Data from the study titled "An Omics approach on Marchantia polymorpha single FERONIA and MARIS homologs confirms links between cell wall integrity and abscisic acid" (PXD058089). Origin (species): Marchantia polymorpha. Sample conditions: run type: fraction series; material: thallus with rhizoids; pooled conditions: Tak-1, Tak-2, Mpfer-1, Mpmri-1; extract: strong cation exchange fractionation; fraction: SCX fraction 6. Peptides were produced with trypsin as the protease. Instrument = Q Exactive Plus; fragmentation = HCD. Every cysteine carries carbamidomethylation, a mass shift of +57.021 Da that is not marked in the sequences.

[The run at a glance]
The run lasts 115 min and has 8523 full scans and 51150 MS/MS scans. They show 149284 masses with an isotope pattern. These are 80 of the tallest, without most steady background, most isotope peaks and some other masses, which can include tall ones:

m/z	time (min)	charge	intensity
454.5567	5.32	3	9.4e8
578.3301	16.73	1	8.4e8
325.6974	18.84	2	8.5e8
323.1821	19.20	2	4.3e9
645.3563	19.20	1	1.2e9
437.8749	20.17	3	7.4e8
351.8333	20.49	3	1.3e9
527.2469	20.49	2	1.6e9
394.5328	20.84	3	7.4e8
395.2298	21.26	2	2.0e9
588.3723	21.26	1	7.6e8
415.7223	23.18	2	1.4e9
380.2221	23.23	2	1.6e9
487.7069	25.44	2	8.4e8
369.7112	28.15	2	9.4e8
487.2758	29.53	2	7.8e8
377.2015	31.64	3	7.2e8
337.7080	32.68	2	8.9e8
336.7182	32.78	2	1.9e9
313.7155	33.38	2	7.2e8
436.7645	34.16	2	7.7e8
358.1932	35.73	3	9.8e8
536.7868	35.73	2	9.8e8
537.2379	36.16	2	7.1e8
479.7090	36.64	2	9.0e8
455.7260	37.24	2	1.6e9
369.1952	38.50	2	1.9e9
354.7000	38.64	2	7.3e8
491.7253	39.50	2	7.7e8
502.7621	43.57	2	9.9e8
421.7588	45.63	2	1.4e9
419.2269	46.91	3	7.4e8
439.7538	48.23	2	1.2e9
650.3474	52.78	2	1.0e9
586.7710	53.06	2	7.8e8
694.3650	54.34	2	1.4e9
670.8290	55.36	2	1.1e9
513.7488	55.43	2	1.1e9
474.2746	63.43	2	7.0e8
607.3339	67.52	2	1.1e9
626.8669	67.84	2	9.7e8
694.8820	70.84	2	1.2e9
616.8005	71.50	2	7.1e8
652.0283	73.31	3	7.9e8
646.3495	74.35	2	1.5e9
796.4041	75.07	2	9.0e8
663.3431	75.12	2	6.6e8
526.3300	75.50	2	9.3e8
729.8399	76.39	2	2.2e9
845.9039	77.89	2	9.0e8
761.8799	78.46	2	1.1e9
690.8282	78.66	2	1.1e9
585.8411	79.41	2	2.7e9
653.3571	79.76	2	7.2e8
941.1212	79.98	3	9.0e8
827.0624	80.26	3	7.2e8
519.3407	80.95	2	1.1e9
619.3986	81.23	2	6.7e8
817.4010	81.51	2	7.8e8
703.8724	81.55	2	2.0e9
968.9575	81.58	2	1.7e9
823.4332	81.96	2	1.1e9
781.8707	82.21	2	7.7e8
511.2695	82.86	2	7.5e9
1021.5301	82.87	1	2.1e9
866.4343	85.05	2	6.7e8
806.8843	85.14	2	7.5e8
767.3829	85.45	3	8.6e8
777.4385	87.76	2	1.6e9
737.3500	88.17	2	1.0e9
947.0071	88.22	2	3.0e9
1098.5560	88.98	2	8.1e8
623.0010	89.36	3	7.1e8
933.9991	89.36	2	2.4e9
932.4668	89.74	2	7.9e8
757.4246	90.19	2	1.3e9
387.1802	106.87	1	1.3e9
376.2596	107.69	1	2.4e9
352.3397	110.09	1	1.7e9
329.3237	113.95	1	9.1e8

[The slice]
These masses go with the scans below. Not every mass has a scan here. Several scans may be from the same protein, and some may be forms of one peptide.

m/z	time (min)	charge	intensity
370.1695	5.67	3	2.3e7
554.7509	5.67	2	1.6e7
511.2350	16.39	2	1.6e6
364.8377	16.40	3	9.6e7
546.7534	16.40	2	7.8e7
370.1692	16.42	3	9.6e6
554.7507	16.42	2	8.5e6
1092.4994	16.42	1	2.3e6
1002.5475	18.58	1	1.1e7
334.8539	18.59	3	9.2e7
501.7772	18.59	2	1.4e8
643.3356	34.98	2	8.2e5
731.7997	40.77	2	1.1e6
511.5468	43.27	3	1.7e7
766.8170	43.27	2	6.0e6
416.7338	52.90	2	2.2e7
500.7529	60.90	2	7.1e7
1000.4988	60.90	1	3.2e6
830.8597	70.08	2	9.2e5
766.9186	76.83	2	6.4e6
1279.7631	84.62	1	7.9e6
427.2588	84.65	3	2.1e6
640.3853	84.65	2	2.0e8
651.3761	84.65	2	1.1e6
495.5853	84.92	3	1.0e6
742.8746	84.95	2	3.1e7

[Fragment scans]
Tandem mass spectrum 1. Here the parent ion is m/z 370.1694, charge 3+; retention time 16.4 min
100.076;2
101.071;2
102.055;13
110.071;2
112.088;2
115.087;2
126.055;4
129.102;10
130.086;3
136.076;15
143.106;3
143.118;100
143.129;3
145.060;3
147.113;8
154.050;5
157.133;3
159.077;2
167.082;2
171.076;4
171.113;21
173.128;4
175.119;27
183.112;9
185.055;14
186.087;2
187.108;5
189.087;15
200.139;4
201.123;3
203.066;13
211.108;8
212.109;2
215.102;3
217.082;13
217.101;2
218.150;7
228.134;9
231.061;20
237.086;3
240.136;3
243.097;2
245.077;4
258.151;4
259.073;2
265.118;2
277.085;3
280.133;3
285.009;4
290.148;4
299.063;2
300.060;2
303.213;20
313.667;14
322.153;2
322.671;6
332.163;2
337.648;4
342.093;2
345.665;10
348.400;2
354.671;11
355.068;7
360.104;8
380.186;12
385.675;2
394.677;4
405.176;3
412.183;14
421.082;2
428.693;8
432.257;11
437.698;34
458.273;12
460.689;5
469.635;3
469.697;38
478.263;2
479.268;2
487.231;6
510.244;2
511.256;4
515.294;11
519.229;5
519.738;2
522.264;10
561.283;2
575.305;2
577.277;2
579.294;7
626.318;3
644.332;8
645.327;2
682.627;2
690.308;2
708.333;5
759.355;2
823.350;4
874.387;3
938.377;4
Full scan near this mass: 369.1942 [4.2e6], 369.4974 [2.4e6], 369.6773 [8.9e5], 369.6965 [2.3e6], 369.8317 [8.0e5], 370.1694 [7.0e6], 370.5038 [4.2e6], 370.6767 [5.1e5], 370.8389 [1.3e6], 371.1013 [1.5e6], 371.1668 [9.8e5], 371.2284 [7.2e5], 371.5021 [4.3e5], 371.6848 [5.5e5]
Proposed peptide: AVDDEM(+15.99)EKR
Confidence in the match: high, 99%
From: protein-disulfide reductase (Mp_3g20240, A0AAF6B2V3)
Peaks accounted for:
* 175.119 = y1 +R
* 303.213 = y2 +K
* 432.257 = y3 +E
* 579.294 = y4 +M(+15.99)
* 290.148 = y4++
* 708.333 = y5 +E
* 354.671 = y5++
* 823.350 = y6 +D
* 412.183 = y6++
* 938.377 = y7 +D
* 469.697 = y7++
* 519.229 = y8++ +V
* 171.113 = b2 +AV
* 515.294 = y4-CH4SO
* 561.283 = y4-H2O
* 258.151 = y4-CH4SO++
* 644.332 = y5-CH4SO
* 322.671 = y5-CH4SO++
* 345.665 = y5-H2O++
* 380.186 = y6-CH4SO++
* 874.387 = y7-CH4SO
* 437.698 = y7-CH4SO++
* 460.689 = y7-H2O++
* 487.231 = y8-CH4SO++
* 143.118 = a2
* 342.093 = int(DDE-H2O)
* 360.104 = int(DDE)
* 102.055 = Imm-E
* 112.088 = Imm-R-NH3

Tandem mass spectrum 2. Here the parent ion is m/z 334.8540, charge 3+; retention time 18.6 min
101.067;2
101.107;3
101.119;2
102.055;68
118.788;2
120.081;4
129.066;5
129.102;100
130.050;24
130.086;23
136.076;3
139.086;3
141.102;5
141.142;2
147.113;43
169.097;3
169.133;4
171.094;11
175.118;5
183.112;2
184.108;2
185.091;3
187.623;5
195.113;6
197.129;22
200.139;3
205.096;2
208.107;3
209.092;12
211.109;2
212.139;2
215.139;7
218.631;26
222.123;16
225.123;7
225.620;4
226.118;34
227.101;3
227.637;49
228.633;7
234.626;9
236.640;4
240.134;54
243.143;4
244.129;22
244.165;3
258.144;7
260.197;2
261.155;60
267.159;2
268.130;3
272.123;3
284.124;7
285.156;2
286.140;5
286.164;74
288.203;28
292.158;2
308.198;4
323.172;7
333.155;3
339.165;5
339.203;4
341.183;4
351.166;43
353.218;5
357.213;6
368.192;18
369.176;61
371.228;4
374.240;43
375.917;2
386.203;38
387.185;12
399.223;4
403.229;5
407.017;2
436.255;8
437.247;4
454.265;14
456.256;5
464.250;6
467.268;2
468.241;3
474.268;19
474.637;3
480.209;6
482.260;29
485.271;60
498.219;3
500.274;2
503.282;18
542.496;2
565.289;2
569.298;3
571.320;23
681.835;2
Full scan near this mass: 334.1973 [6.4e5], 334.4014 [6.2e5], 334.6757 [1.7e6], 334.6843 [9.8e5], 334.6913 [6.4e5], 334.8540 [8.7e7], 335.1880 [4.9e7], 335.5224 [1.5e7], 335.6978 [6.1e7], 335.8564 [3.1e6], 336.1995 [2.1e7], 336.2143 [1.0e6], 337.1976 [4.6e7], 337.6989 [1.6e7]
Proposed peptide: EKEIELNK
Confidence in the match: high, 99%
From: protein-disulfide reductase (Mp_3g20240, A0AAF6B2V3)
Peaks accounted for:
* 147.113 = y1 +K
* 261.155 = y2 +N
* 374.240 = y3 +L
* 187.623 = y3++
* 503.282 = y4 +E
* 258.144 = b2 +EK
* 387.185 = b3 +E
* 500.274 = b4 +I
* 129.102 = y1-H2O
* 130.086 = y1-NH3
* 243.143 = y2-H2O
* 244.129 = y2-NH3
* 357.213 = y3-NH3
* 485.271 = y4-H2O
* 240.134 = b2-H2O
* 369.176 = b3-H2O
* 185.091 = b3-H2O++
* 482.260 = b4-H2O
* 102.055 = a1
* 353.218 = int(KEI-H2O)
* 371.228 = int(KEI)
* 101.107 = Imm-K

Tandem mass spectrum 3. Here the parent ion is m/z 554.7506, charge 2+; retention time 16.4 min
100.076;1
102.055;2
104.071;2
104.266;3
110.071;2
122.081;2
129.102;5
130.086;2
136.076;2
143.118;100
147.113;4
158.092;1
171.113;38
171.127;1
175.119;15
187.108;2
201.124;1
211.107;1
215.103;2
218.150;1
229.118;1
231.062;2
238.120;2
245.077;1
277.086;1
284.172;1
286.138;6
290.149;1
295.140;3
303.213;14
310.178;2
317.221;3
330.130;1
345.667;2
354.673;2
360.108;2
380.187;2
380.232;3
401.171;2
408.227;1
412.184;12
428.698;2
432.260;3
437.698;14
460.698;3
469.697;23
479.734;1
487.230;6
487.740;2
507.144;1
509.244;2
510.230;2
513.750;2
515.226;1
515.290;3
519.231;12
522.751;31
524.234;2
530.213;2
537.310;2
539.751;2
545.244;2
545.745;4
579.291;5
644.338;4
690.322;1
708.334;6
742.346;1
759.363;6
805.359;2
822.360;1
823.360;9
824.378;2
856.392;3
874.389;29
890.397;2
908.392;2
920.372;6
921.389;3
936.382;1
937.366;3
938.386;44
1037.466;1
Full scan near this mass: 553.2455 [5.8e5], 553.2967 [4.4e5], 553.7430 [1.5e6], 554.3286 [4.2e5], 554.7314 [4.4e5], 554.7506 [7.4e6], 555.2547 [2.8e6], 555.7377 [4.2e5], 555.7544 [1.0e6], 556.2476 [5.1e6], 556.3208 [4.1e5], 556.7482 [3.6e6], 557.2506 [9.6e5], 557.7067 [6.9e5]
The same neutral mass as scan 1, at another charge and at about the same time. Recurring here: that scan's y4++, y5, y5++, y6, y6++, y7, y7++ and y8++.
Proposed peptide: AVDDEM(+15.99)EKR
Confidence in the match: high, 99%
From: protein-disulfide reductase (Mp_3g20240, A0AAF6B2V3)
Peaks accounted for:
* 175.119 = y1 +R
* 303.213 = y2 +K
* 432.260 = y3 +E
* 579.291 = y4 +M(+15.99)
* 290.149 = y4++
* 708.334 = y5 +E
* 354.673 = y5++
* 823.360 = y6 +D
* 412.184 = y6++
* 938.386 = y7 +D
* 469.697 = y7++
* 519.231 = y8++ +V
* 171.113 = b2 +AV
* 286.138 = b3 +D
* 530.213 = b5 +DE
* 158.092 = y1-NH3
* 515.290 = y4-CH4SO
* 644.338 = y5-CH4SO
* 690.322 = y5-H2O
* 345.667 = y5-H2O++
* 759.363 = y6-CH4SO
* 380.187 = y6-CH4SO++
* 874.389 = y7-CH4SO
* 920.372 = y7-H2O
* 437.698 = y7-CH4SO++
* 487.230 = y8-CH4SO++
* 510.230 = y8-H2O++
* 143.118 = a2
* 522.751 = precursor-CH4SO++
* 545.745 = precursor-H2O++
* 187.108 = int(VD-CO)
* 215.103 = int(VD)
* 231.062 = int(DD)
* 245.077 = int(DE)
* 277.086 = int(EM(+15.99))
* 330.130 = int(VDD)
* 102.055 = Imm-E

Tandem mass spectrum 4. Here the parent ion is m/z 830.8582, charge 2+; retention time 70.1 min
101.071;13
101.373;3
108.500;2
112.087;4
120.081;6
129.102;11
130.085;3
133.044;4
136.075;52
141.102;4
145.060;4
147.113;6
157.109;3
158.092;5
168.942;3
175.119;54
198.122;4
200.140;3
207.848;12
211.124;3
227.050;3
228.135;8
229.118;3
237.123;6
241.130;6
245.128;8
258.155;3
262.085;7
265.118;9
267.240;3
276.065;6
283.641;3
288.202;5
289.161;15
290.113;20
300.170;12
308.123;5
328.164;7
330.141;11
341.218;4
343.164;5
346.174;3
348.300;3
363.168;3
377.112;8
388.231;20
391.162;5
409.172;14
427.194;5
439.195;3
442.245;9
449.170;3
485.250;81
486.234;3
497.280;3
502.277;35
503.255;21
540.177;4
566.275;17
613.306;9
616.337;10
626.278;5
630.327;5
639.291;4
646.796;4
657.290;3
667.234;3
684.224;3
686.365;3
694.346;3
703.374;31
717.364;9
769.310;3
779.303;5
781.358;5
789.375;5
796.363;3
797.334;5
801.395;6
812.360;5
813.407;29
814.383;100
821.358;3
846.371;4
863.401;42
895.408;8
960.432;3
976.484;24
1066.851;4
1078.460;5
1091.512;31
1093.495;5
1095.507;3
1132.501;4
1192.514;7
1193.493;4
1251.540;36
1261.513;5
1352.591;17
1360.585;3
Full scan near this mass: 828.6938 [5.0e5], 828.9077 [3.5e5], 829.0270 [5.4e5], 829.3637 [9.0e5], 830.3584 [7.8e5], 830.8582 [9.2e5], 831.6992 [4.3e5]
Proposed peptide: GSYTCDLCSLDVNR picked at isotope +1
Confidence in the match: high, 99%
From: protein-disulfide reductase (Mp_3g20240, A0AAF6B2V3)
Peaks accounted for:
* 175.119 = y1 +R
* 289.161 = y2 +N
* 388.231 = y3 +V
* 503.255 = y4 +D
* 616.337 = y5 +L
* 703.374 = y6 +S
* 863.401 = y7 +C
* 976.484 = y8 +L
* 1091.512 = y9 +D
* 1251.540 = y10 +C
* 626.278 = y10++
* 1352.591 = y11 +T
* 145.060 = b2 +GS
* 308.123 = b3 +Y
* 409.172 = b4 +T
* 684.224 = b6 +CD
* 157.109 = y1-H2O
* 158.092 = y1-NH3
* 485.250 = y4-H2O
* 486.234 = y4-NH3
* 846.371 = y7-NH3
* 290.113 = b3-H2O
* 391.162 = b4-H2O
* 779.303 = b7-H2O
* 821.358 = precursor-H2O++
* 229.118 = int(DL)
* 237.123 = int(YT-CO)
* 262.085 = int(TC)
* 265.118 = int(YT)
* 276.065 = int(CD)
* 377.112 = int(TCD)
* 540.177 = int(YTCD)
* 112.087 = Imm-R-NH3
* 133.044 = Imm-C(cam)
* 136.075 = Imm-Y

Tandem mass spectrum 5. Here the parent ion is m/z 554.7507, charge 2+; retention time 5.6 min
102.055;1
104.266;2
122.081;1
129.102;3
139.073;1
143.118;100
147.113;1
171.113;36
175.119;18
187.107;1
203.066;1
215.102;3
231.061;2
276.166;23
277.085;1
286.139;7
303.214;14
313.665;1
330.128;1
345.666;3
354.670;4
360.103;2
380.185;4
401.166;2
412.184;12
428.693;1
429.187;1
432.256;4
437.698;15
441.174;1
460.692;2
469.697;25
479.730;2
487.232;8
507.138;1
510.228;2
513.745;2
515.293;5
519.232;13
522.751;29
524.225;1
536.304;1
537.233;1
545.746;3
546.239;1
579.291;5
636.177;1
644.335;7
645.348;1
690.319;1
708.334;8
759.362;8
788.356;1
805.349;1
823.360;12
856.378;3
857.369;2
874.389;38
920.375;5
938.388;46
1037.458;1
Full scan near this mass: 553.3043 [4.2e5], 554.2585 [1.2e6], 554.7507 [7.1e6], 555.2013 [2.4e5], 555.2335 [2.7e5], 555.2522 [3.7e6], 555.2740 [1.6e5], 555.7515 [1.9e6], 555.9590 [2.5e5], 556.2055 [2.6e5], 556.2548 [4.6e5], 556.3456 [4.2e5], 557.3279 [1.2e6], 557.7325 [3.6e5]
The same precursor as scan 3, but 11 min earlier. Recurring here: that scan's y4, y5, y5++, y6, y6++, y7, y7++ and y8++.
Proposed peptide: AVDDEM(+15.99)EKR
Confidence in the match: high, 99%
From: protein-disulfide reductase (Mp_3g20240, A0AAF6B2V3)
Peaks accounted for:
* 175.119 = y1 +R
* 303.214 = y2 +K
* 432.256 = y3 +E
* 579.291 = y4 +M(+15.99)
* 708.334 = y5 +E
* 354.670 = y5++
* 823.360 = y6 +D
* 412.184 = y6++
* 938.388 = y7 +D
* 469.697 = y7++
* 1037.458 = y8 +V
* 519.232 = y8++
* 171.113 = b2 +AV
* 286.139 = b3 +D
* 401.166 = b4 +D
* 515.293 = y4-CH4SO
* 644.335 = y5-CH4SO
* 690.319 = y5-H2O
* 345.666 = y5-H2O++
* 759.362 = y6-CH4SO
* 805.349 = y6-H2O
* 380.185 = y6-CH4SO++
* 874.389 = y7-CH4SO
* 920.375 = y7-H2O
* 437.698 = y7-CH4SO++
* 460.692 = y7-H2O++
* 487.232 = y8-CH4SO++
* 510.228 = y8-H2O++
* 143.118 = a2
* 522.751 = precursor-CH4SO++
* 545.746 = precursor-H2O++
* 546.239 = precursor-NH3++
* 187.107 = int(VD-CO)
* 203.066 = int(DD-CO)
* 215.102 = int(VD)
* 231.061 = int(DD)
* 277.085 = int(EM(+15.99))
* 330.128 = int(VDD)
* 360.103 = int(DDE)
* 507.138 = int(DDEM(+15.99))
* 102.055 = Imm-E

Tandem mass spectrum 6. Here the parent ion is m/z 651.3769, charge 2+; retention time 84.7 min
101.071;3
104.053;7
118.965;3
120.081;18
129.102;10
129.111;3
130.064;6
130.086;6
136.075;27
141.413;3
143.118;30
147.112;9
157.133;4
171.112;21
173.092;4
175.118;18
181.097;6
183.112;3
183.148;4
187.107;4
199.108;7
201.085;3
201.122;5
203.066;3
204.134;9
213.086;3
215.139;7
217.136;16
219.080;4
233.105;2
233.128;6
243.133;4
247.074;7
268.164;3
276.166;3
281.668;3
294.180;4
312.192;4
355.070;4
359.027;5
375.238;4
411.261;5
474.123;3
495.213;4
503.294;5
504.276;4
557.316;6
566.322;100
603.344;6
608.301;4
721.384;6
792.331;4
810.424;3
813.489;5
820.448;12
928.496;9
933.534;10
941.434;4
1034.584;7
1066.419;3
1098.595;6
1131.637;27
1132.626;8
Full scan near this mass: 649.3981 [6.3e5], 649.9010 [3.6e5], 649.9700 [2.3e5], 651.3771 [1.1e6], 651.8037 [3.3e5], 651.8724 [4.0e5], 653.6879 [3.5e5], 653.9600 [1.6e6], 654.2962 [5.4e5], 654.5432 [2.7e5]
Proposed peptide: GIPTLVILGPDGK + a sodium ion in place of a proton (+21.982 Da) (site open)
Confidence in the match: fairly high, 90%
From: protein-disulfide reductase (Mp_3g20240, A0AAF6B2V3)
Peaks accounted for:
* 147.112 = y1 +K
* 204.134 = y2 +G
* 495.213 = y5 +GPD(+21.98)
* 608.301 = y6 +L
* 721.384 = y7 +I
* 820.448 = y8 +V
* 933.534 = y9 +L
* 1034.584 = y10 +T
* 1131.637 = y11 +P
* 566.322 = y11++
* 171.112 = b2 +GI
* 268.164 = b3 +P
* 129.102 = y1-H2O
* 130.086 = y1-NH3
* 187.107 = y2-NH3
* 557.316 = y11-H2O++
* 143.118 = a2
* 181.097 = int(PT-H2O)
* 199.108 = int(PT)
* 215.139 = int(TL)
* 294.180 = int(IPT-H2O)
* 312.192 = int(IPT)
* 411.261 = int(PTLV)

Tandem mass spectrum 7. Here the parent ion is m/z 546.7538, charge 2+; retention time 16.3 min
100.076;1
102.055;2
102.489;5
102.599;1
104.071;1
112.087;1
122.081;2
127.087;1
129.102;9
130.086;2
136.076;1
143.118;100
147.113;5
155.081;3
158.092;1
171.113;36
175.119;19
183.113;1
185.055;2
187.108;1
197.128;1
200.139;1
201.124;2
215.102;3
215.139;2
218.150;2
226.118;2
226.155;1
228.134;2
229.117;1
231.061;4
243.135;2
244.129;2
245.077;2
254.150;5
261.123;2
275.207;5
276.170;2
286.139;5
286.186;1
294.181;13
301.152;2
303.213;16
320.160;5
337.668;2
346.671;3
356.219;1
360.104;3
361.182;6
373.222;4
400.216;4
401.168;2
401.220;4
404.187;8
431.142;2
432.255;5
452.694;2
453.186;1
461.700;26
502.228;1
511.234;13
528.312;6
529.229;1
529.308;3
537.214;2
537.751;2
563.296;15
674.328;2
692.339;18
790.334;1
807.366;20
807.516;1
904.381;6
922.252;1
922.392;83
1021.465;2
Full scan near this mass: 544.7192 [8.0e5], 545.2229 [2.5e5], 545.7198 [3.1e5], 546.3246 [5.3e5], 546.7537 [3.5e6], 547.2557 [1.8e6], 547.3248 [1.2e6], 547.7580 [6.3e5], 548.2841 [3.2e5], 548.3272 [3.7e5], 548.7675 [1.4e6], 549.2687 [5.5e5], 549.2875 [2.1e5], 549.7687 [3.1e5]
Relative to scan 1, this peptide measures about 15.99 Da lighter. Shared peaks include scan 1's b2, y1, y2 and y3. Moved by the same mass, divided by the ion's charge: scan 1's y4 to 563.296, y5 to 692.339, y5++ to 346.671, y6 to 807.366, y6++ to 404.187.
Proposed peptide: AVDDEMEKR
Confidence in the match: high, 99%
From: protein-disulfide reductase (Mp_3g20240, A0AAF6B2V3)
Peaks accounted for:
* 175.119 = y1 +R
* 303.213 = y2 +K
* 432.255 = y3 +E
* 563.296 = y4 +M
* 692.339 = y5 +E
* 346.671 = y5++
* 807.366 = y6 +D
* 404.187 = y6++
* 922.392 = y7 +D
* 461.700 = y7++
* 1021.465 = y8 +V
* 511.234 = y8++
* 171.113 = b2 +AV
* 286.139 = b3 +D
* 401.168 = b4 +D
* 158.092 = y1-NH3
* 286.186 = y2-NH3
* 674.328 = y5-H2O
* 337.668 = y5-H2O++
* 790.334 = y6-NH3
* 904.381 = y7-H2O
* 452.694 = y7-H2O++
* 453.186 = y7-NH3++
* 502.228 = y8-H2O++
* 143.118 = a2
* 537.751 = precursor-H2O++
* 187.108 = int(VD-CO)
* 215.102 = int(VD)
* 231.061 = int(DD)
* 245.077 = int(DE)
* 360.104 = int(DDE)
* 102.055 = Imm-E
* 112.087 = Imm-R-NH3

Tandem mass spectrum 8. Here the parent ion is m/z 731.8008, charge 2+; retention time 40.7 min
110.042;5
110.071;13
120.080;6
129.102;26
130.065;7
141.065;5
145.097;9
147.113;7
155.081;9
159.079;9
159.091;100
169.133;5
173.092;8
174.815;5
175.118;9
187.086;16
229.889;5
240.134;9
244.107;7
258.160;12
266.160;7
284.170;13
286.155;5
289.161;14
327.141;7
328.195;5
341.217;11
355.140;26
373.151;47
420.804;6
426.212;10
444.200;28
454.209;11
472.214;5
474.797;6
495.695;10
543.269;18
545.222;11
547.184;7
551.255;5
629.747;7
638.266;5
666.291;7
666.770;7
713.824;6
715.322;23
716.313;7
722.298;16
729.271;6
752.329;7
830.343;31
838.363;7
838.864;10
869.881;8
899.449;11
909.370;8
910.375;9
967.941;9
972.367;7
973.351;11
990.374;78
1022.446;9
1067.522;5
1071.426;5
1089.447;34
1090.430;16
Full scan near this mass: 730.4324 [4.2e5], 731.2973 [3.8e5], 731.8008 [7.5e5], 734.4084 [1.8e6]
Proposed peptide: EGWVCDGDVCHK picked at isotope +1
Confidence in the match: high, 99%
From: protein-disulfide reductase (Mp_3g20240, A0AAF6B2V3)
Peaks accounted for:
* 147.113 = y1 +K
* 284.170 = y2 +H
* 444.200 = y3 +C
* 543.269 = y4 +V
* 715.322 = y6 +GD
* 830.343 = y7 +D
* 990.374 = y8 +C
* 495.695 = y8++
* 1089.447 = y9 +V
* 545.222 = y9++
* 638.266 = y10++ +W
* 666.770 = y11++ +G
* 373.151 = b3 +EGW
* 472.214 = b4 +V
* 129.102 = y1-H2O
* 266.160 = y2-H2O
* 972.367 = y8-H2O
* 973.351 = y8-NH3
* 1071.426 = y9-H2O
* 629.747 = y10-NH3++
* 355.140 = b3-H2O
* 454.209 = b4-H2O
* 729.271 = b6-H2O
* 159.079 = a2
* 722.298 = precursor-H2O++
* 244.107 = int(GW)
* 258.160 = int(WV-CO)
* 286.155 = int(WV)
* 110.071 = Imm-H
* 159.091 = Imm-W

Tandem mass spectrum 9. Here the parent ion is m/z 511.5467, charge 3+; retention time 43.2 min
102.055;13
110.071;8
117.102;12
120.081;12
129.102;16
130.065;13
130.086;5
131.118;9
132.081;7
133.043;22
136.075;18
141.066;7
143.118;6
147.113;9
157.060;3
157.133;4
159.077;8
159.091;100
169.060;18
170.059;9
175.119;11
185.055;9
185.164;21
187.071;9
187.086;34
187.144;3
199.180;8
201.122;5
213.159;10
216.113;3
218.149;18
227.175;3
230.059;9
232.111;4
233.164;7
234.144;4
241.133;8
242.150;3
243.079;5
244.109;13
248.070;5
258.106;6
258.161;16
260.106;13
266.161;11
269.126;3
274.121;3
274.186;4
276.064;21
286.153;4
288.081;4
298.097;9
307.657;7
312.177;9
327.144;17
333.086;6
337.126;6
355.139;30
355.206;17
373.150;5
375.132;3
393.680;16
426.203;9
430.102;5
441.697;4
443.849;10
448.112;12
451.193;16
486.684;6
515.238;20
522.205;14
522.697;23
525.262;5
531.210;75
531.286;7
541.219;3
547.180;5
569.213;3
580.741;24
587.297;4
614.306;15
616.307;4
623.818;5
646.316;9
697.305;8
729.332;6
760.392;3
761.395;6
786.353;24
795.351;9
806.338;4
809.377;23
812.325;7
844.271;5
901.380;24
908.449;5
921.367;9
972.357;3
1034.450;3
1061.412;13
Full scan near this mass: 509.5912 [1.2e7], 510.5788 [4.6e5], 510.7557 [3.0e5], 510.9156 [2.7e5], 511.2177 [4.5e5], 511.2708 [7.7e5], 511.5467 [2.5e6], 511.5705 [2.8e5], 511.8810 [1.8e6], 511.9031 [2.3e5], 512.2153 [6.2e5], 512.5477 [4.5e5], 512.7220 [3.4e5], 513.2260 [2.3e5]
Proposed peptide: EGWVCDGDVCHKA
Confidence in the match: high, 99%
From: protein-disulfide reductase (Mp_3g20240, A0AAF6B2V3)
Peaks accounted for:
* 218.149 = y2 +KA
* 355.206 = y3 +H
* 515.238 = y4 +C
* 614.306 = y5 +V
* 307.657 = y5++
* 729.332 = y6 +D
* 786.353 = y7 +G
* 393.680 = y7++
* 901.380 = y8 +D
* 451.193 = y8++
* 1061.412 = y9 +C
* 531.210 = y9++
* 580.741 = y10++ +V
* 187.071 = b2 +EG
* 373.150 = b3 +W
* 201.122 = y2-NH3
* 522.205 = y9-H2O++
* 522.697 = y9-NH3++
* 169.060 = b2-H2O
* 355.139 = b3-H2O
* 102.055 = a1
* 159.077 = a2
* 216.113 = int(GW-CO)
* 232.111 = int(VC-CO)
* 244.109 = int(GW)
* 248.070 = int(CD-CO)
* 258.161 = int(WV-CO)
* 260.106 = int(VC)
* 266.161 = int(HK)
* 276.064 = int(CD)
* 286.153 = int(WV)
* 288.081 = int(DGD)
* 298.097 = int(CH)
* 333.086 = int(CDG)
* 375.132 = int(VCD)
* 448.112 = int(CDGD)
* 525.262 = int(VCHK)
* 110.071 = Imm-H
* 133.043 = Imm-C(cam)
* 159.091 = Imm-W

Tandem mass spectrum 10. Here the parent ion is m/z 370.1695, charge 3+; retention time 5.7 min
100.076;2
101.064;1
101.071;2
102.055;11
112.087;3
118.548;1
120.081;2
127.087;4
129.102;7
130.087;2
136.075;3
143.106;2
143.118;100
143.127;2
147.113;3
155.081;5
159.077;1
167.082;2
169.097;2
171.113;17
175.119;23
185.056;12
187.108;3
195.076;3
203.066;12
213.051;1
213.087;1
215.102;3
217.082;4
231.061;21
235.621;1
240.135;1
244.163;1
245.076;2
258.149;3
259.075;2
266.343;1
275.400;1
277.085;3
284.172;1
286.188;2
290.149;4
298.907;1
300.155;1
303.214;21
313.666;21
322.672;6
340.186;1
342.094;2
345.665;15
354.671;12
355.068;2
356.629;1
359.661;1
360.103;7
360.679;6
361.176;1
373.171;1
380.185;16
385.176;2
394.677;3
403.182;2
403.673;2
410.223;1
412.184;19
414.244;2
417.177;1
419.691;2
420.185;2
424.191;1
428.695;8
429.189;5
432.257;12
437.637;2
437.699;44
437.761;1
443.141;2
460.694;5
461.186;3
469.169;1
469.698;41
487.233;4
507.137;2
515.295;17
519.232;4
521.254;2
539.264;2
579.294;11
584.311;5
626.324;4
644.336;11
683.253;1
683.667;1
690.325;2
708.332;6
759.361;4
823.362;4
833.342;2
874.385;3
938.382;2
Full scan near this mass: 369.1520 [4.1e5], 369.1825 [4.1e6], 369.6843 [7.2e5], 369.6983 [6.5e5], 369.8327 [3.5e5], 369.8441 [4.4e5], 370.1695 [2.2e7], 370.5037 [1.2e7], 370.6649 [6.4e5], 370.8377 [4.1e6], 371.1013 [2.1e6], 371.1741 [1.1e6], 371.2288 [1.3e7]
Same neutral mass as scan 3, in a different charge state, but 11 min earlier. The peaks in common include that scan's y4++, y5, y5++, y6, y6++, y7, y7++ and y8++.
Proposed peptide: AVDDEM(+15.99)EKR
Confidence in the match: high, 99%
From: protein-disulfide reductase (Mp_3g20240, A0AAF6B2V3)
Peaks accounted for:
* 175.119 = y1 +R
* 303.214 = y2 +K
* 432.257 = y3 +E
* 579.294 = y4 +M(+15.99)
* 290.149 = y4++
* 708.332 = y5 +E
* 354.671 = y5++
* 823.362 = y6 +D
* 412.184 = y6++
* 938.382 = y7 +D
* 469.698 = y7++
* 519.232 = y8++ +V
* 171.113 = b2 +AV
* 286.188 = y2-NH3
* 414.244 = y3-H2O
* 515.295 = y4-CH4SO
* 258.149 = y4-CH4SO++
* 644.336 = y5-CH4SO
* 690.325 = y5-H2O
* 322.672 = y5-CH4SO++
* 345.665 = y5-H2O++
* 759.361 = y6-CH4SO
* 380.185 = y6-CH4SO++
* 403.182 = y6-H2O++
* 403.673 = y6-NH3++
* 874.385 = y7-CH4SO
* 437.699 = y7-CH4SO++
* 460.694 = y7-H2O++
* 461.186 = y7-NH3++
* 487.233 = y8-CH4SO++
* 143.118 = a2
* 187.108 = int(VD-CO)
* 203.066 = int(DD-CO)
* 215.102 = int(VD)
* 217.082 = int(DE-CO)
* 231.061 = int(DD)
* 245.076 = int(DE)
* 259.075 = int(EM(+15.99)-H2O)
* 277.085 = int(EM(+15.99))
* 342.094 = int(DDE-H2O)
* 360.103 = int(DDE)
* 507.137 = int(DDEM(+15.99))
* 102.055 = Imm-E
* 112.087 = Imm-R-NH3

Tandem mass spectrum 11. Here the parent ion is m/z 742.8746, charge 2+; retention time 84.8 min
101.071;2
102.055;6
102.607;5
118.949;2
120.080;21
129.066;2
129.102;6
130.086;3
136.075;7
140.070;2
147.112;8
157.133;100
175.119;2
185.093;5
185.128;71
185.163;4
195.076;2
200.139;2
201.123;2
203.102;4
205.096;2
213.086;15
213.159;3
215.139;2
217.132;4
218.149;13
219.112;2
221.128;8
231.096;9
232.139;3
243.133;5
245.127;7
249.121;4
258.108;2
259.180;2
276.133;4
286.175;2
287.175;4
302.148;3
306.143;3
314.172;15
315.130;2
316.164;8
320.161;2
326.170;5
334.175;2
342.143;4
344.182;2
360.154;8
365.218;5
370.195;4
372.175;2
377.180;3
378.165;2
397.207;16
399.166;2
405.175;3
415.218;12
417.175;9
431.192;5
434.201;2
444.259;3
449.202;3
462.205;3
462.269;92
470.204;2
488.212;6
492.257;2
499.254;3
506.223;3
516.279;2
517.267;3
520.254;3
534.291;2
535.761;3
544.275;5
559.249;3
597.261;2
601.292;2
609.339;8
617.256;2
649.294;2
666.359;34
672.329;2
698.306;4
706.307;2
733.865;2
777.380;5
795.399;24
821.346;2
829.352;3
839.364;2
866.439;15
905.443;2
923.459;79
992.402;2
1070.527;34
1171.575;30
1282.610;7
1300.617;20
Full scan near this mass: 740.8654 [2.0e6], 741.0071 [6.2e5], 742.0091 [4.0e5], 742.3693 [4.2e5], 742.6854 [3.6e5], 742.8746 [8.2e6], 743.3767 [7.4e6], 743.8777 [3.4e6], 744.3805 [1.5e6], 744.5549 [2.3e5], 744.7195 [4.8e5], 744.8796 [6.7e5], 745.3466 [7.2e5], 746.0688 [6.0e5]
Proposed peptide: AIETFGAEGFPFAK
Confidence in the match: high, 99%
From: protein-disulfide reductase (Mp_3g20240, A0AAF6B2V3)
Peaks accounted for:
* 147.112 = y1 +K
* 218.149 = y2 +A
* 365.218 = y3 +F
* 462.269 = y4 +P
* 609.339 = y5 +F
* 666.359 = y6 +G
* 795.399 = y7 +E
* 866.439 = y8 +A
* 923.459 = y9 +G
* 1070.527 = y10 +F
* 1171.575 = y11 +T
* 1300.617 = y12 +E
* 185.128 = b2 +AI
* 314.172 = b3 +E
* 415.218 = b4 +T
* 129.102 = y1-H2O
* 130.086 = y1-NH3
* 200.139 = y2-H2O
* 201.123 = y2-NH3
* 444.259 = y4-H2O
* 905.443 = y9-H2O
* 1282.610 = y12-H2O
* 397.207 = b4-H2O
* 544.275 = b5-H2O
* 601.292 = b6-H2O
* 672.329 = b7-H2O
* 157.133 = a2
* 286.175 = a3
* 733.865 = precursor-H2O++
* 101.071 = int(GA-CO)
* 129.066 = int(GA)
* 203.102 = int(ET-CO)
* 205.096 = int(FG)
* 213.086 = int(ET-H2O)
* 215.139 = int(IE-CO)
* 217.132 = int(FP-CO)
* 219.112 = int(FA)
* 221.128 = int(TF-CO)
* 231.096 = int(ET)
* 243.133 = int(IE)
* 245.127 = int(FP)
* 249.121 = int(TF)
* 258.108 = int(GAE)
* 276.133 = int(FGA)
* 302.148 = int(GFP)
* 306.143 = int(TFG)
* 315.130 = int(GAEG)
* 316.164 = int(PFA)
* 326.170 = int(IET-H2O)
* 344.182 = int(IET)
* 360.154 = int(ETF-H2O)
* 377.180 = int(TFGA)
* 378.165 = int(ETF)
* 405.175 = int(FGAE)
* 431.192 = int(EGFP)
* 102.055 = Imm-E
* 120.080 = Imm-F

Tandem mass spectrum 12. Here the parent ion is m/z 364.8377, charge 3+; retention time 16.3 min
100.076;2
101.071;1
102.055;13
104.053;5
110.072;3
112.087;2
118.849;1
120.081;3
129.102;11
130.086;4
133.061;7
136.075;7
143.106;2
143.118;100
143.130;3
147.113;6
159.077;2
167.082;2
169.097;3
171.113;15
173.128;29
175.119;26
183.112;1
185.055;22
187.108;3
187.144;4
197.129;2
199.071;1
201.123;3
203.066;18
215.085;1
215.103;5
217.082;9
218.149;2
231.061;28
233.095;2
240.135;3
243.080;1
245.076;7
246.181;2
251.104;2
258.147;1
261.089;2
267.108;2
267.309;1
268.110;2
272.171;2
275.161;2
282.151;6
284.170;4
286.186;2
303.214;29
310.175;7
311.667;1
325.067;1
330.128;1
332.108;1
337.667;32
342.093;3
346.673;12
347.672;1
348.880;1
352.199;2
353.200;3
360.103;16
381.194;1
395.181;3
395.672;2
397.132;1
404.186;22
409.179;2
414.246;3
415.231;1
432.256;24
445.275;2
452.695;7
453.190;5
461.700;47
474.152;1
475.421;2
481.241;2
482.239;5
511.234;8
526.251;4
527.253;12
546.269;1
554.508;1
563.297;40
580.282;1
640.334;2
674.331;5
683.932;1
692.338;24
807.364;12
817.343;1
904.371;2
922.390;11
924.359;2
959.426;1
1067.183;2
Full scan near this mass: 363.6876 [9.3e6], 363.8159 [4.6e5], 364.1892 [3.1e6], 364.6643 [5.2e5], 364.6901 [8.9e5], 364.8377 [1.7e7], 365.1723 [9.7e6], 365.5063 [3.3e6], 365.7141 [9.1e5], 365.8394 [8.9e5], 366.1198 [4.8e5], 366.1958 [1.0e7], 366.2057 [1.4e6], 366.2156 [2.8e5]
The same neutral mass as scan 7, in a different charge state and at about the same time. Recurring here: scan 7's y4, y5, y5++, y6, y6++, y7, y7++ and y8++.
Proposed peptide: AVDDEMEKR
Confidence in the match: high, 99%
From: protein-disulfide reductase (Mp_3g20240, A0AAF6B2V3)
Peaks accounted for:
* 175.119 = y1 +R
* 303.214 = y2 +K
* 432.256 = y3 +E
* 563.297 = y4 +M
* 282.151 = y4++
* 692.338 = y5 +E
* 346.673 = y5++
* 807.364 = y6 +D
* 404.186 = y6++
* 922.390 = y7 +D
* 461.700 = y7++
* 511.234 = y8++ +V
* 171.113 = b2 +AV
* 286.186 = y2-NH3
* 414.246 = y3-H2O
* 415.231 = y3-NH3
* 546.269 = y4-NH3
* 674.331 = y5-H2O
* 337.667 = y5-H2O++
* 395.181 = y6-H2O++
* 395.672 = y6-NH3++
* 452.695 = y7-H2O++
* 453.190 = y7-NH3++
* 143.118 = a2
* 258.147 = a3
* 187.108 = int(VD-CO)
* 203.066 = int(DD-CO)
* 215.103 = int(VD)
* 217.082 = int(DE-CO)
* 231.061 = int(DD)
* 233.095 = int(EM-CO)
* 243.080 = int(EM-H2O)
* 245.076 = int(DE)
* 261.089 = int(EM)
* 330.128 = int(VDD)
* 342.093 = int(DDE-H2O)
* 360.103 = int(DDE)
* 102.055 = Imm-E
* 104.053 = Imm-M
* 112.087 = Imm-R-NH3

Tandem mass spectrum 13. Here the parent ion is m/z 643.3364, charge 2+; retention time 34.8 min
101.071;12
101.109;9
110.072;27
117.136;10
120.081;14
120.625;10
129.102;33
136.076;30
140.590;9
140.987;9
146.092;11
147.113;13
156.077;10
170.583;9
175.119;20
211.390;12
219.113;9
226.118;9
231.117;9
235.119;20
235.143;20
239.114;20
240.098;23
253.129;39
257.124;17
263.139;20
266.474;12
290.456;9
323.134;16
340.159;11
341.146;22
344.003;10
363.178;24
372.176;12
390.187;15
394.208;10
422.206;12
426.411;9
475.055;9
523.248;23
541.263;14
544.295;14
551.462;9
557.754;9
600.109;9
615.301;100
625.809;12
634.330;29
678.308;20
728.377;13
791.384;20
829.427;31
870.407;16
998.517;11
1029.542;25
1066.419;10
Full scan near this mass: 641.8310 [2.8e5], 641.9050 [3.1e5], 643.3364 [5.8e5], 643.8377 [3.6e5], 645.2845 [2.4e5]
Proposed peptide: QQTVTIPQHPH
Confidence in the match: high, 99%
From: protein-disulfide reductase (Mp_3g20240, A0AAF6B2V3)
Peaks accounted for:
* 156.077 = y1 +H
* 253.129 = y2 +P
* 390.187 = y3 +H
* 615.301 = y5 +PQ
* 728.377 = y6 +I
* 829.427 = y7 +T
* 1029.542 = y9 +TV
* 257.124 = b2 +QQ
* 235.119 = y2-H2O
* 372.176 = y3-H2O
* 239.114 = b2-H2O
* 240.098 = b2-NH3
* 340.159 = b3-H2O
* 341.146 = b3-NH3
* 541.263 = b5-NH3
* 101.071 = a1
* 634.330 = precursor-H2O++
* 226.118 = int(PQ)
* 363.178 = int(PQH)
* 110.072 = Imm-H

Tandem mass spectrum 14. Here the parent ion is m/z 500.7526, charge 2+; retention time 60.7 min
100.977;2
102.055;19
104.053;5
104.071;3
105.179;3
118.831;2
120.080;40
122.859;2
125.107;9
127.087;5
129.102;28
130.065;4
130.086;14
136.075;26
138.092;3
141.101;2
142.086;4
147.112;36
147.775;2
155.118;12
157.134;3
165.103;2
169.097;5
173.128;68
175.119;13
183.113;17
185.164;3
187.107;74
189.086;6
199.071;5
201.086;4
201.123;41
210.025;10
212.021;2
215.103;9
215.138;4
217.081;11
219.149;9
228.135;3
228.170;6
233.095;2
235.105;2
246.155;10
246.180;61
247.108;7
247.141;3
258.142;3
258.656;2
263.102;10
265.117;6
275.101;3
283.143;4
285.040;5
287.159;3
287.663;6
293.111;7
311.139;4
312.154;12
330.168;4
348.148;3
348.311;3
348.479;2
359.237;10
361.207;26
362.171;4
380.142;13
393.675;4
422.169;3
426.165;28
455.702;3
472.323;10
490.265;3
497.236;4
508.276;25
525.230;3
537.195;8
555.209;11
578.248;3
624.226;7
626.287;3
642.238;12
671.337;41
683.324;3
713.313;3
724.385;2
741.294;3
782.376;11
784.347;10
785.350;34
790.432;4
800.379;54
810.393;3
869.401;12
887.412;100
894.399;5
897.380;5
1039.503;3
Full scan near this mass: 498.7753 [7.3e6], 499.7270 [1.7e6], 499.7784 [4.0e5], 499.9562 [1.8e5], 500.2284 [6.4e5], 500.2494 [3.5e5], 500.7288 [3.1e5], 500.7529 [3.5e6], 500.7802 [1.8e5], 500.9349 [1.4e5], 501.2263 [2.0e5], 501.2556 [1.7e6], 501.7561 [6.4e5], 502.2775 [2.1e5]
Proposed peptide: LSEYFDVK
Confidence in the match: high, 99%
From: protein-disulfide reductase (Mp_3g20240, A0AAF6B2V3)
Peaks accounted for:
* 147.112 = y1 +K
* 246.180 = y2 +V
* 361.207 = y3 +D
* 508.276 = y4 +F
* 671.337 = y5 +Y
* 800.379 = y6 +E
* 887.412 = y7 +S
* 201.123 = b2 +LS
* 330.168 = b3 +E
* 129.102 = y1-H2O
* 130.086 = y1-NH3
* 228.170 = y2-H2O
* 490.265 = y4-H2O
* 782.376 = y6-H2O
* 869.401 = y7-H2O
* 183.113 = b2-H2O
* 312.154 = b3-H2O
* 173.128 = a2
* 187.107 = int(DV-CO)
* 189.086 = int(SE-CO)
* 199.071 = int(SE-H2O)
* 215.103 = int(DV)
* 217.081 = int(SE)
* 235.105 = int(FD-CO)
* 263.102 = int(FD)
* 265.117 = int(EY-CO)
* 275.101 = int(EY-H2O)
* 283.143 = int(YF-CO)
* 293.111 = int(EY)
* 311.139 = int(YF)
* 362.171 = int(FDV)
* 380.142 = int(SEY)
* 426.165 = int(YFD)
* 525.230 = int(YFDV)
* 555.209 = int(EYFD)
* 102.055 = Imm-E
* 120.080 = Imm-F
* 136.075 = Imm-Y

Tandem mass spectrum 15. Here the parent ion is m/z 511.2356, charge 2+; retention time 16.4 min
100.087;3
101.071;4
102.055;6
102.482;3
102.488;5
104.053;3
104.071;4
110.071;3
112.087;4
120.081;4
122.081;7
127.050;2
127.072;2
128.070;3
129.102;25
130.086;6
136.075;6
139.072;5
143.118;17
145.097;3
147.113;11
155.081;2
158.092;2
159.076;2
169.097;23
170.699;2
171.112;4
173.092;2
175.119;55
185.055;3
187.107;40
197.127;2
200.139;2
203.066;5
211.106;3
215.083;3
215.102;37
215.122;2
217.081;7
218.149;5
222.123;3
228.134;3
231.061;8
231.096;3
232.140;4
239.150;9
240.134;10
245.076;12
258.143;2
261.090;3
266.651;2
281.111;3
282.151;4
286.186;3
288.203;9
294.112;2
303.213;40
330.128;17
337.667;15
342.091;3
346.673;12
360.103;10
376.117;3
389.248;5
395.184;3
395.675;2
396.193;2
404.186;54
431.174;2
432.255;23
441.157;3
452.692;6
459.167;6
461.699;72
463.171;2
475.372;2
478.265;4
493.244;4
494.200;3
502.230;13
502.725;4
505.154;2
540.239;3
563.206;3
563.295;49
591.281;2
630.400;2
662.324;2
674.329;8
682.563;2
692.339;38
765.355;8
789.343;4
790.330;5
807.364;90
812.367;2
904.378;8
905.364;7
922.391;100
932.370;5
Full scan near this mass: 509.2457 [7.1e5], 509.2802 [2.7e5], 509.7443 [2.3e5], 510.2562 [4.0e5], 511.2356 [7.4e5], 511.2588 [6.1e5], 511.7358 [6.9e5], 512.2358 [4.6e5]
Compared with scan 12, the neutral mass is about 71.03 Da lighter. The two peak together, so the shorter may have broken off the longer in the ion source. The peaks in common include that scan's y4, y4++, y5, y5++, y6, y6++, y7 and y7++.
Proposed peptide: VDDEMEKR
Confidence in the match: high, 99%
From: protein-disulfide reductase (Mp_3g20240, A0AAF6B2V3)
Peaks accounted for:
* 175.119 = y1 +R
* 303.213 = y2 +K
* 432.255 = y3 +E
* 563.295 = y4 +M
* 282.151 = y4++
* 692.339 = y5 +E
* 346.673 = y5++
* 807.364 = y6 +D
* 404.186 = y6++
* 922.391 = y7 +D
* 461.699 = y7++
* 215.102 = b2 +VD
* 330.128 = b3 +D
* 459.167 = b4 +E
* 158.092 = y1-NH3
* 286.186 = y2-NH3
* 674.329 = y5-H2O
* 337.667 = y5-H2O++
* 395.184 = y6-H2O++
* 395.675 = y6-NH3++
* 904.378 = y7-H2O
* 905.364 = y7-NH3
* 452.692 = y7-H2O++
* 441.157 = b4-H2O
* 187.107 = a2
* 431.174 = a4
* 502.230 = precursor-H2O++
* 502.725 = precursor-NH3++
* 203.066 = int(DD-CO)
* 217.081 = int(DE-CO)
* 231.061 = int(DD)
* 240.134 = int(EK-H2O)
* 245.076 = int(DE)
* 258.143 = int(EK)
* 261.090 = int(EM)
* 342.091 = int(DDE-H2O)
* 360.103 = int(DDE)
* 376.117 = int(DEM)
* 102.055 = Imm-E
* 104.053 = Imm-M
* 112.087 = Imm-R-NH3

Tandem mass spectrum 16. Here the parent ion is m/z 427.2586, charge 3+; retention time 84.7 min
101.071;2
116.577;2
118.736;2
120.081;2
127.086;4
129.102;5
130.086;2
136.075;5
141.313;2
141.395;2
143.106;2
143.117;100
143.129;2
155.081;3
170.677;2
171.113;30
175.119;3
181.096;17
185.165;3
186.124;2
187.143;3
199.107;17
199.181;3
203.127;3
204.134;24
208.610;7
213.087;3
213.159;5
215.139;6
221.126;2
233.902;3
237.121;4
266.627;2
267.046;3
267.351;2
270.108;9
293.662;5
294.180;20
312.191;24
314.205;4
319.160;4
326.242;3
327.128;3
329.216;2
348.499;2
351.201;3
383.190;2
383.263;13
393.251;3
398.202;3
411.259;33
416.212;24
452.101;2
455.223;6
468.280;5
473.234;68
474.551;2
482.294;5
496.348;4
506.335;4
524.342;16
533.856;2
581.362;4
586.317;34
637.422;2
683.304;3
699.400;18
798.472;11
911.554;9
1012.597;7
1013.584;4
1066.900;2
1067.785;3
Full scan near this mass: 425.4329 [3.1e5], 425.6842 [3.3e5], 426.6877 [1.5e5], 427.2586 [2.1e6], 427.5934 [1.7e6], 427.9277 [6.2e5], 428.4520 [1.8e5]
Compared with scan 6, the neutral mass is about 21.99 Da lighter. Shared peaks include scan 6's b2 and y2. Shifted by that mass: that scan's y5 to 473.234, y6 to 586.317, y7 to 699.400, y8 to 798.472, y9 to 911.554.
Proposed peptide: GIPTLVILGPDGK
Confidence in the match: high, 99%
From: protein-disulfide reductase (Mp_3g20240, A0AAF6B2V3)
Peaks accounted for:
* 204.134 = y2 +GK
* 319.160 = y3 +D
* 416.212 = y4 +P
* 208.610 = y4++
* 473.234 = y5 +G
* 237.121 = y5++
* 586.317 = y6 +L
* 293.662 = y6++
* 699.400 = y7 +I
* 798.472 = y8 +V
* 911.554 = y9 +L
* 1012.597 = y10 +T
* 171.113 = b2 +GI
* 482.294 = b5 +PTL
* 581.362 = b6 +V
* 129.102 = y1-H2O
* 130.086 = y1-NH3
* 186.124 = y2-H2O
* 398.202 = y4-H2O
* 455.223 = y5-H2O
* 351.201 = b4-H2O
* 143.117 = a2
* 127.086 = int(GP-CO)
* 155.081 = int(GP)
* 181.096 = int(PT-H2O)
* 185.165 = int(LV-CO)
* 187.143 = int(TL-CO)
* 199.107 = int(PT)
* 213.087 = int(PD)
* 213.159 = int(LV)
* 215.139 = int(TL)
* 270.108 = int(GPD)
* 294.180 = int(IPT-H2O)
* 312.191 = int(IPT)
* 314.205 = int(TLV)
* 326.242 = int(LVI)
* 327.128 = int(GPDG)
* 383.190 = int(LGPD)
* 383.263 = int(VILG)
* 411.259 = int(PTLV)
* 524.342 = int(PTLVI)
* 637.422 = int(PTLVIL)

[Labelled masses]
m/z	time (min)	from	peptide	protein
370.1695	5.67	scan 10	AVDDEM(+15.99)EKR	protein-disulfide reductase (A0AAF6B2V3)
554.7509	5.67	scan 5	AVDDEM(+15.99)EKR	protein-disulfide reductase (A0AAF6B2V3)
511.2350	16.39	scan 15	VDDEMEKR	protein-disulfide reductase (A0AAF6B2V3)
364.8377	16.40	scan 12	AVDDEMEKR	protein-disulfide reductase (A0AAF6B2V3)
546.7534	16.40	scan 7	AVDDEMEKR	protein-disulfide reductase (A0AAF6B2V3)
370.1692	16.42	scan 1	AVDDEM(+15.99)EKR	protein-disulfide reductase (A0AAF6B2V3)
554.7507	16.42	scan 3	AVDDEM(+15.99)EKR	protein-disulfide reductase (A0AAF6B2V3)
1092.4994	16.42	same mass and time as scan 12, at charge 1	AVDDEMEKR	protein-disulfide reductase (A0AAF6B2V3)
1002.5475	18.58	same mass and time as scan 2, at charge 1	EKEIELNK	protein-disulfide reductase (A0AAF6B2V3)
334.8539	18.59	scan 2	EKEIELNK	protein-disulfide reductase (A0AAF6B2V3)
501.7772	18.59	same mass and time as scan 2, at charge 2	EKEIELNK	protein-disulfide reductase (A0AAF6B2V3)
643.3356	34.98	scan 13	QQTVTIPQHPH	protein-disulfide reductase (A0AAF6B2V3)
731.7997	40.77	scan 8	EGWVCDGDVCHK picked at isotope +1	protein-disulfide reductase (A0AAF6B2V3)
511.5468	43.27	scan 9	EGWVCDGDVCHKA	protein-disulfide reductase (A0AAF6B2V3)
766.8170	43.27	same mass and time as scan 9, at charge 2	EGWVCDGDVCHKA	protein-disulfide reductase (A0AAF6B2V3)
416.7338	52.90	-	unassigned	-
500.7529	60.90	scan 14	LSEYFDVK	protein-disulfide reductase (A0AAF6B2V3)
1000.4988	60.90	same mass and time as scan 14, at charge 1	LSEYFDVK	protein-disulfide reductase (A0AAF6B2V3)
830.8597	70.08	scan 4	GSYTCDLCSLDVNR picked at isotope +1	protein-disulfide reductase (A0AAF6B2V3)
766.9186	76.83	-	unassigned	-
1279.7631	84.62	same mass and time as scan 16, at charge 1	GIPTLVILGPDGK	protein-disulfide reductase (A0AAF6B2V3)
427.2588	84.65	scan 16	GIPTLVILGPDGK	protein-disulfide reductase (A0AAF6B2V3)
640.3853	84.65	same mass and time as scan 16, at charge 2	GIPTLVILGPDGK	protein-disulfide reductase (A0AAF6B2V3)
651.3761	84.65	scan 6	GIPTLVILGPDGK + a sodium ion in place of a proton (+21.982 Da) (site open)	protein-disulfide reductase (A0AAF6B2V3)
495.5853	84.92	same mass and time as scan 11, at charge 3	AIETFGAEGFPFAK	protein-disulfide reductase (A0AAF6B2V3)
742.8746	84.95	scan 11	AIETFGAEGFPFAK	protein-disulfide reductase (A0AAF6B2V3)

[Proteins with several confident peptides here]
- Scans 1, 2, 3, 4, 5, 6, 7, 8, 9, 10, 11, 12, 13, 14, 15 and 16: 10 peptides of protein-disulfide reductase (Mp_3g20240, A0AAF6B2V3). These scans cover residues 468-488, 497-538, 550-563 and 620-632 of its 632 residues.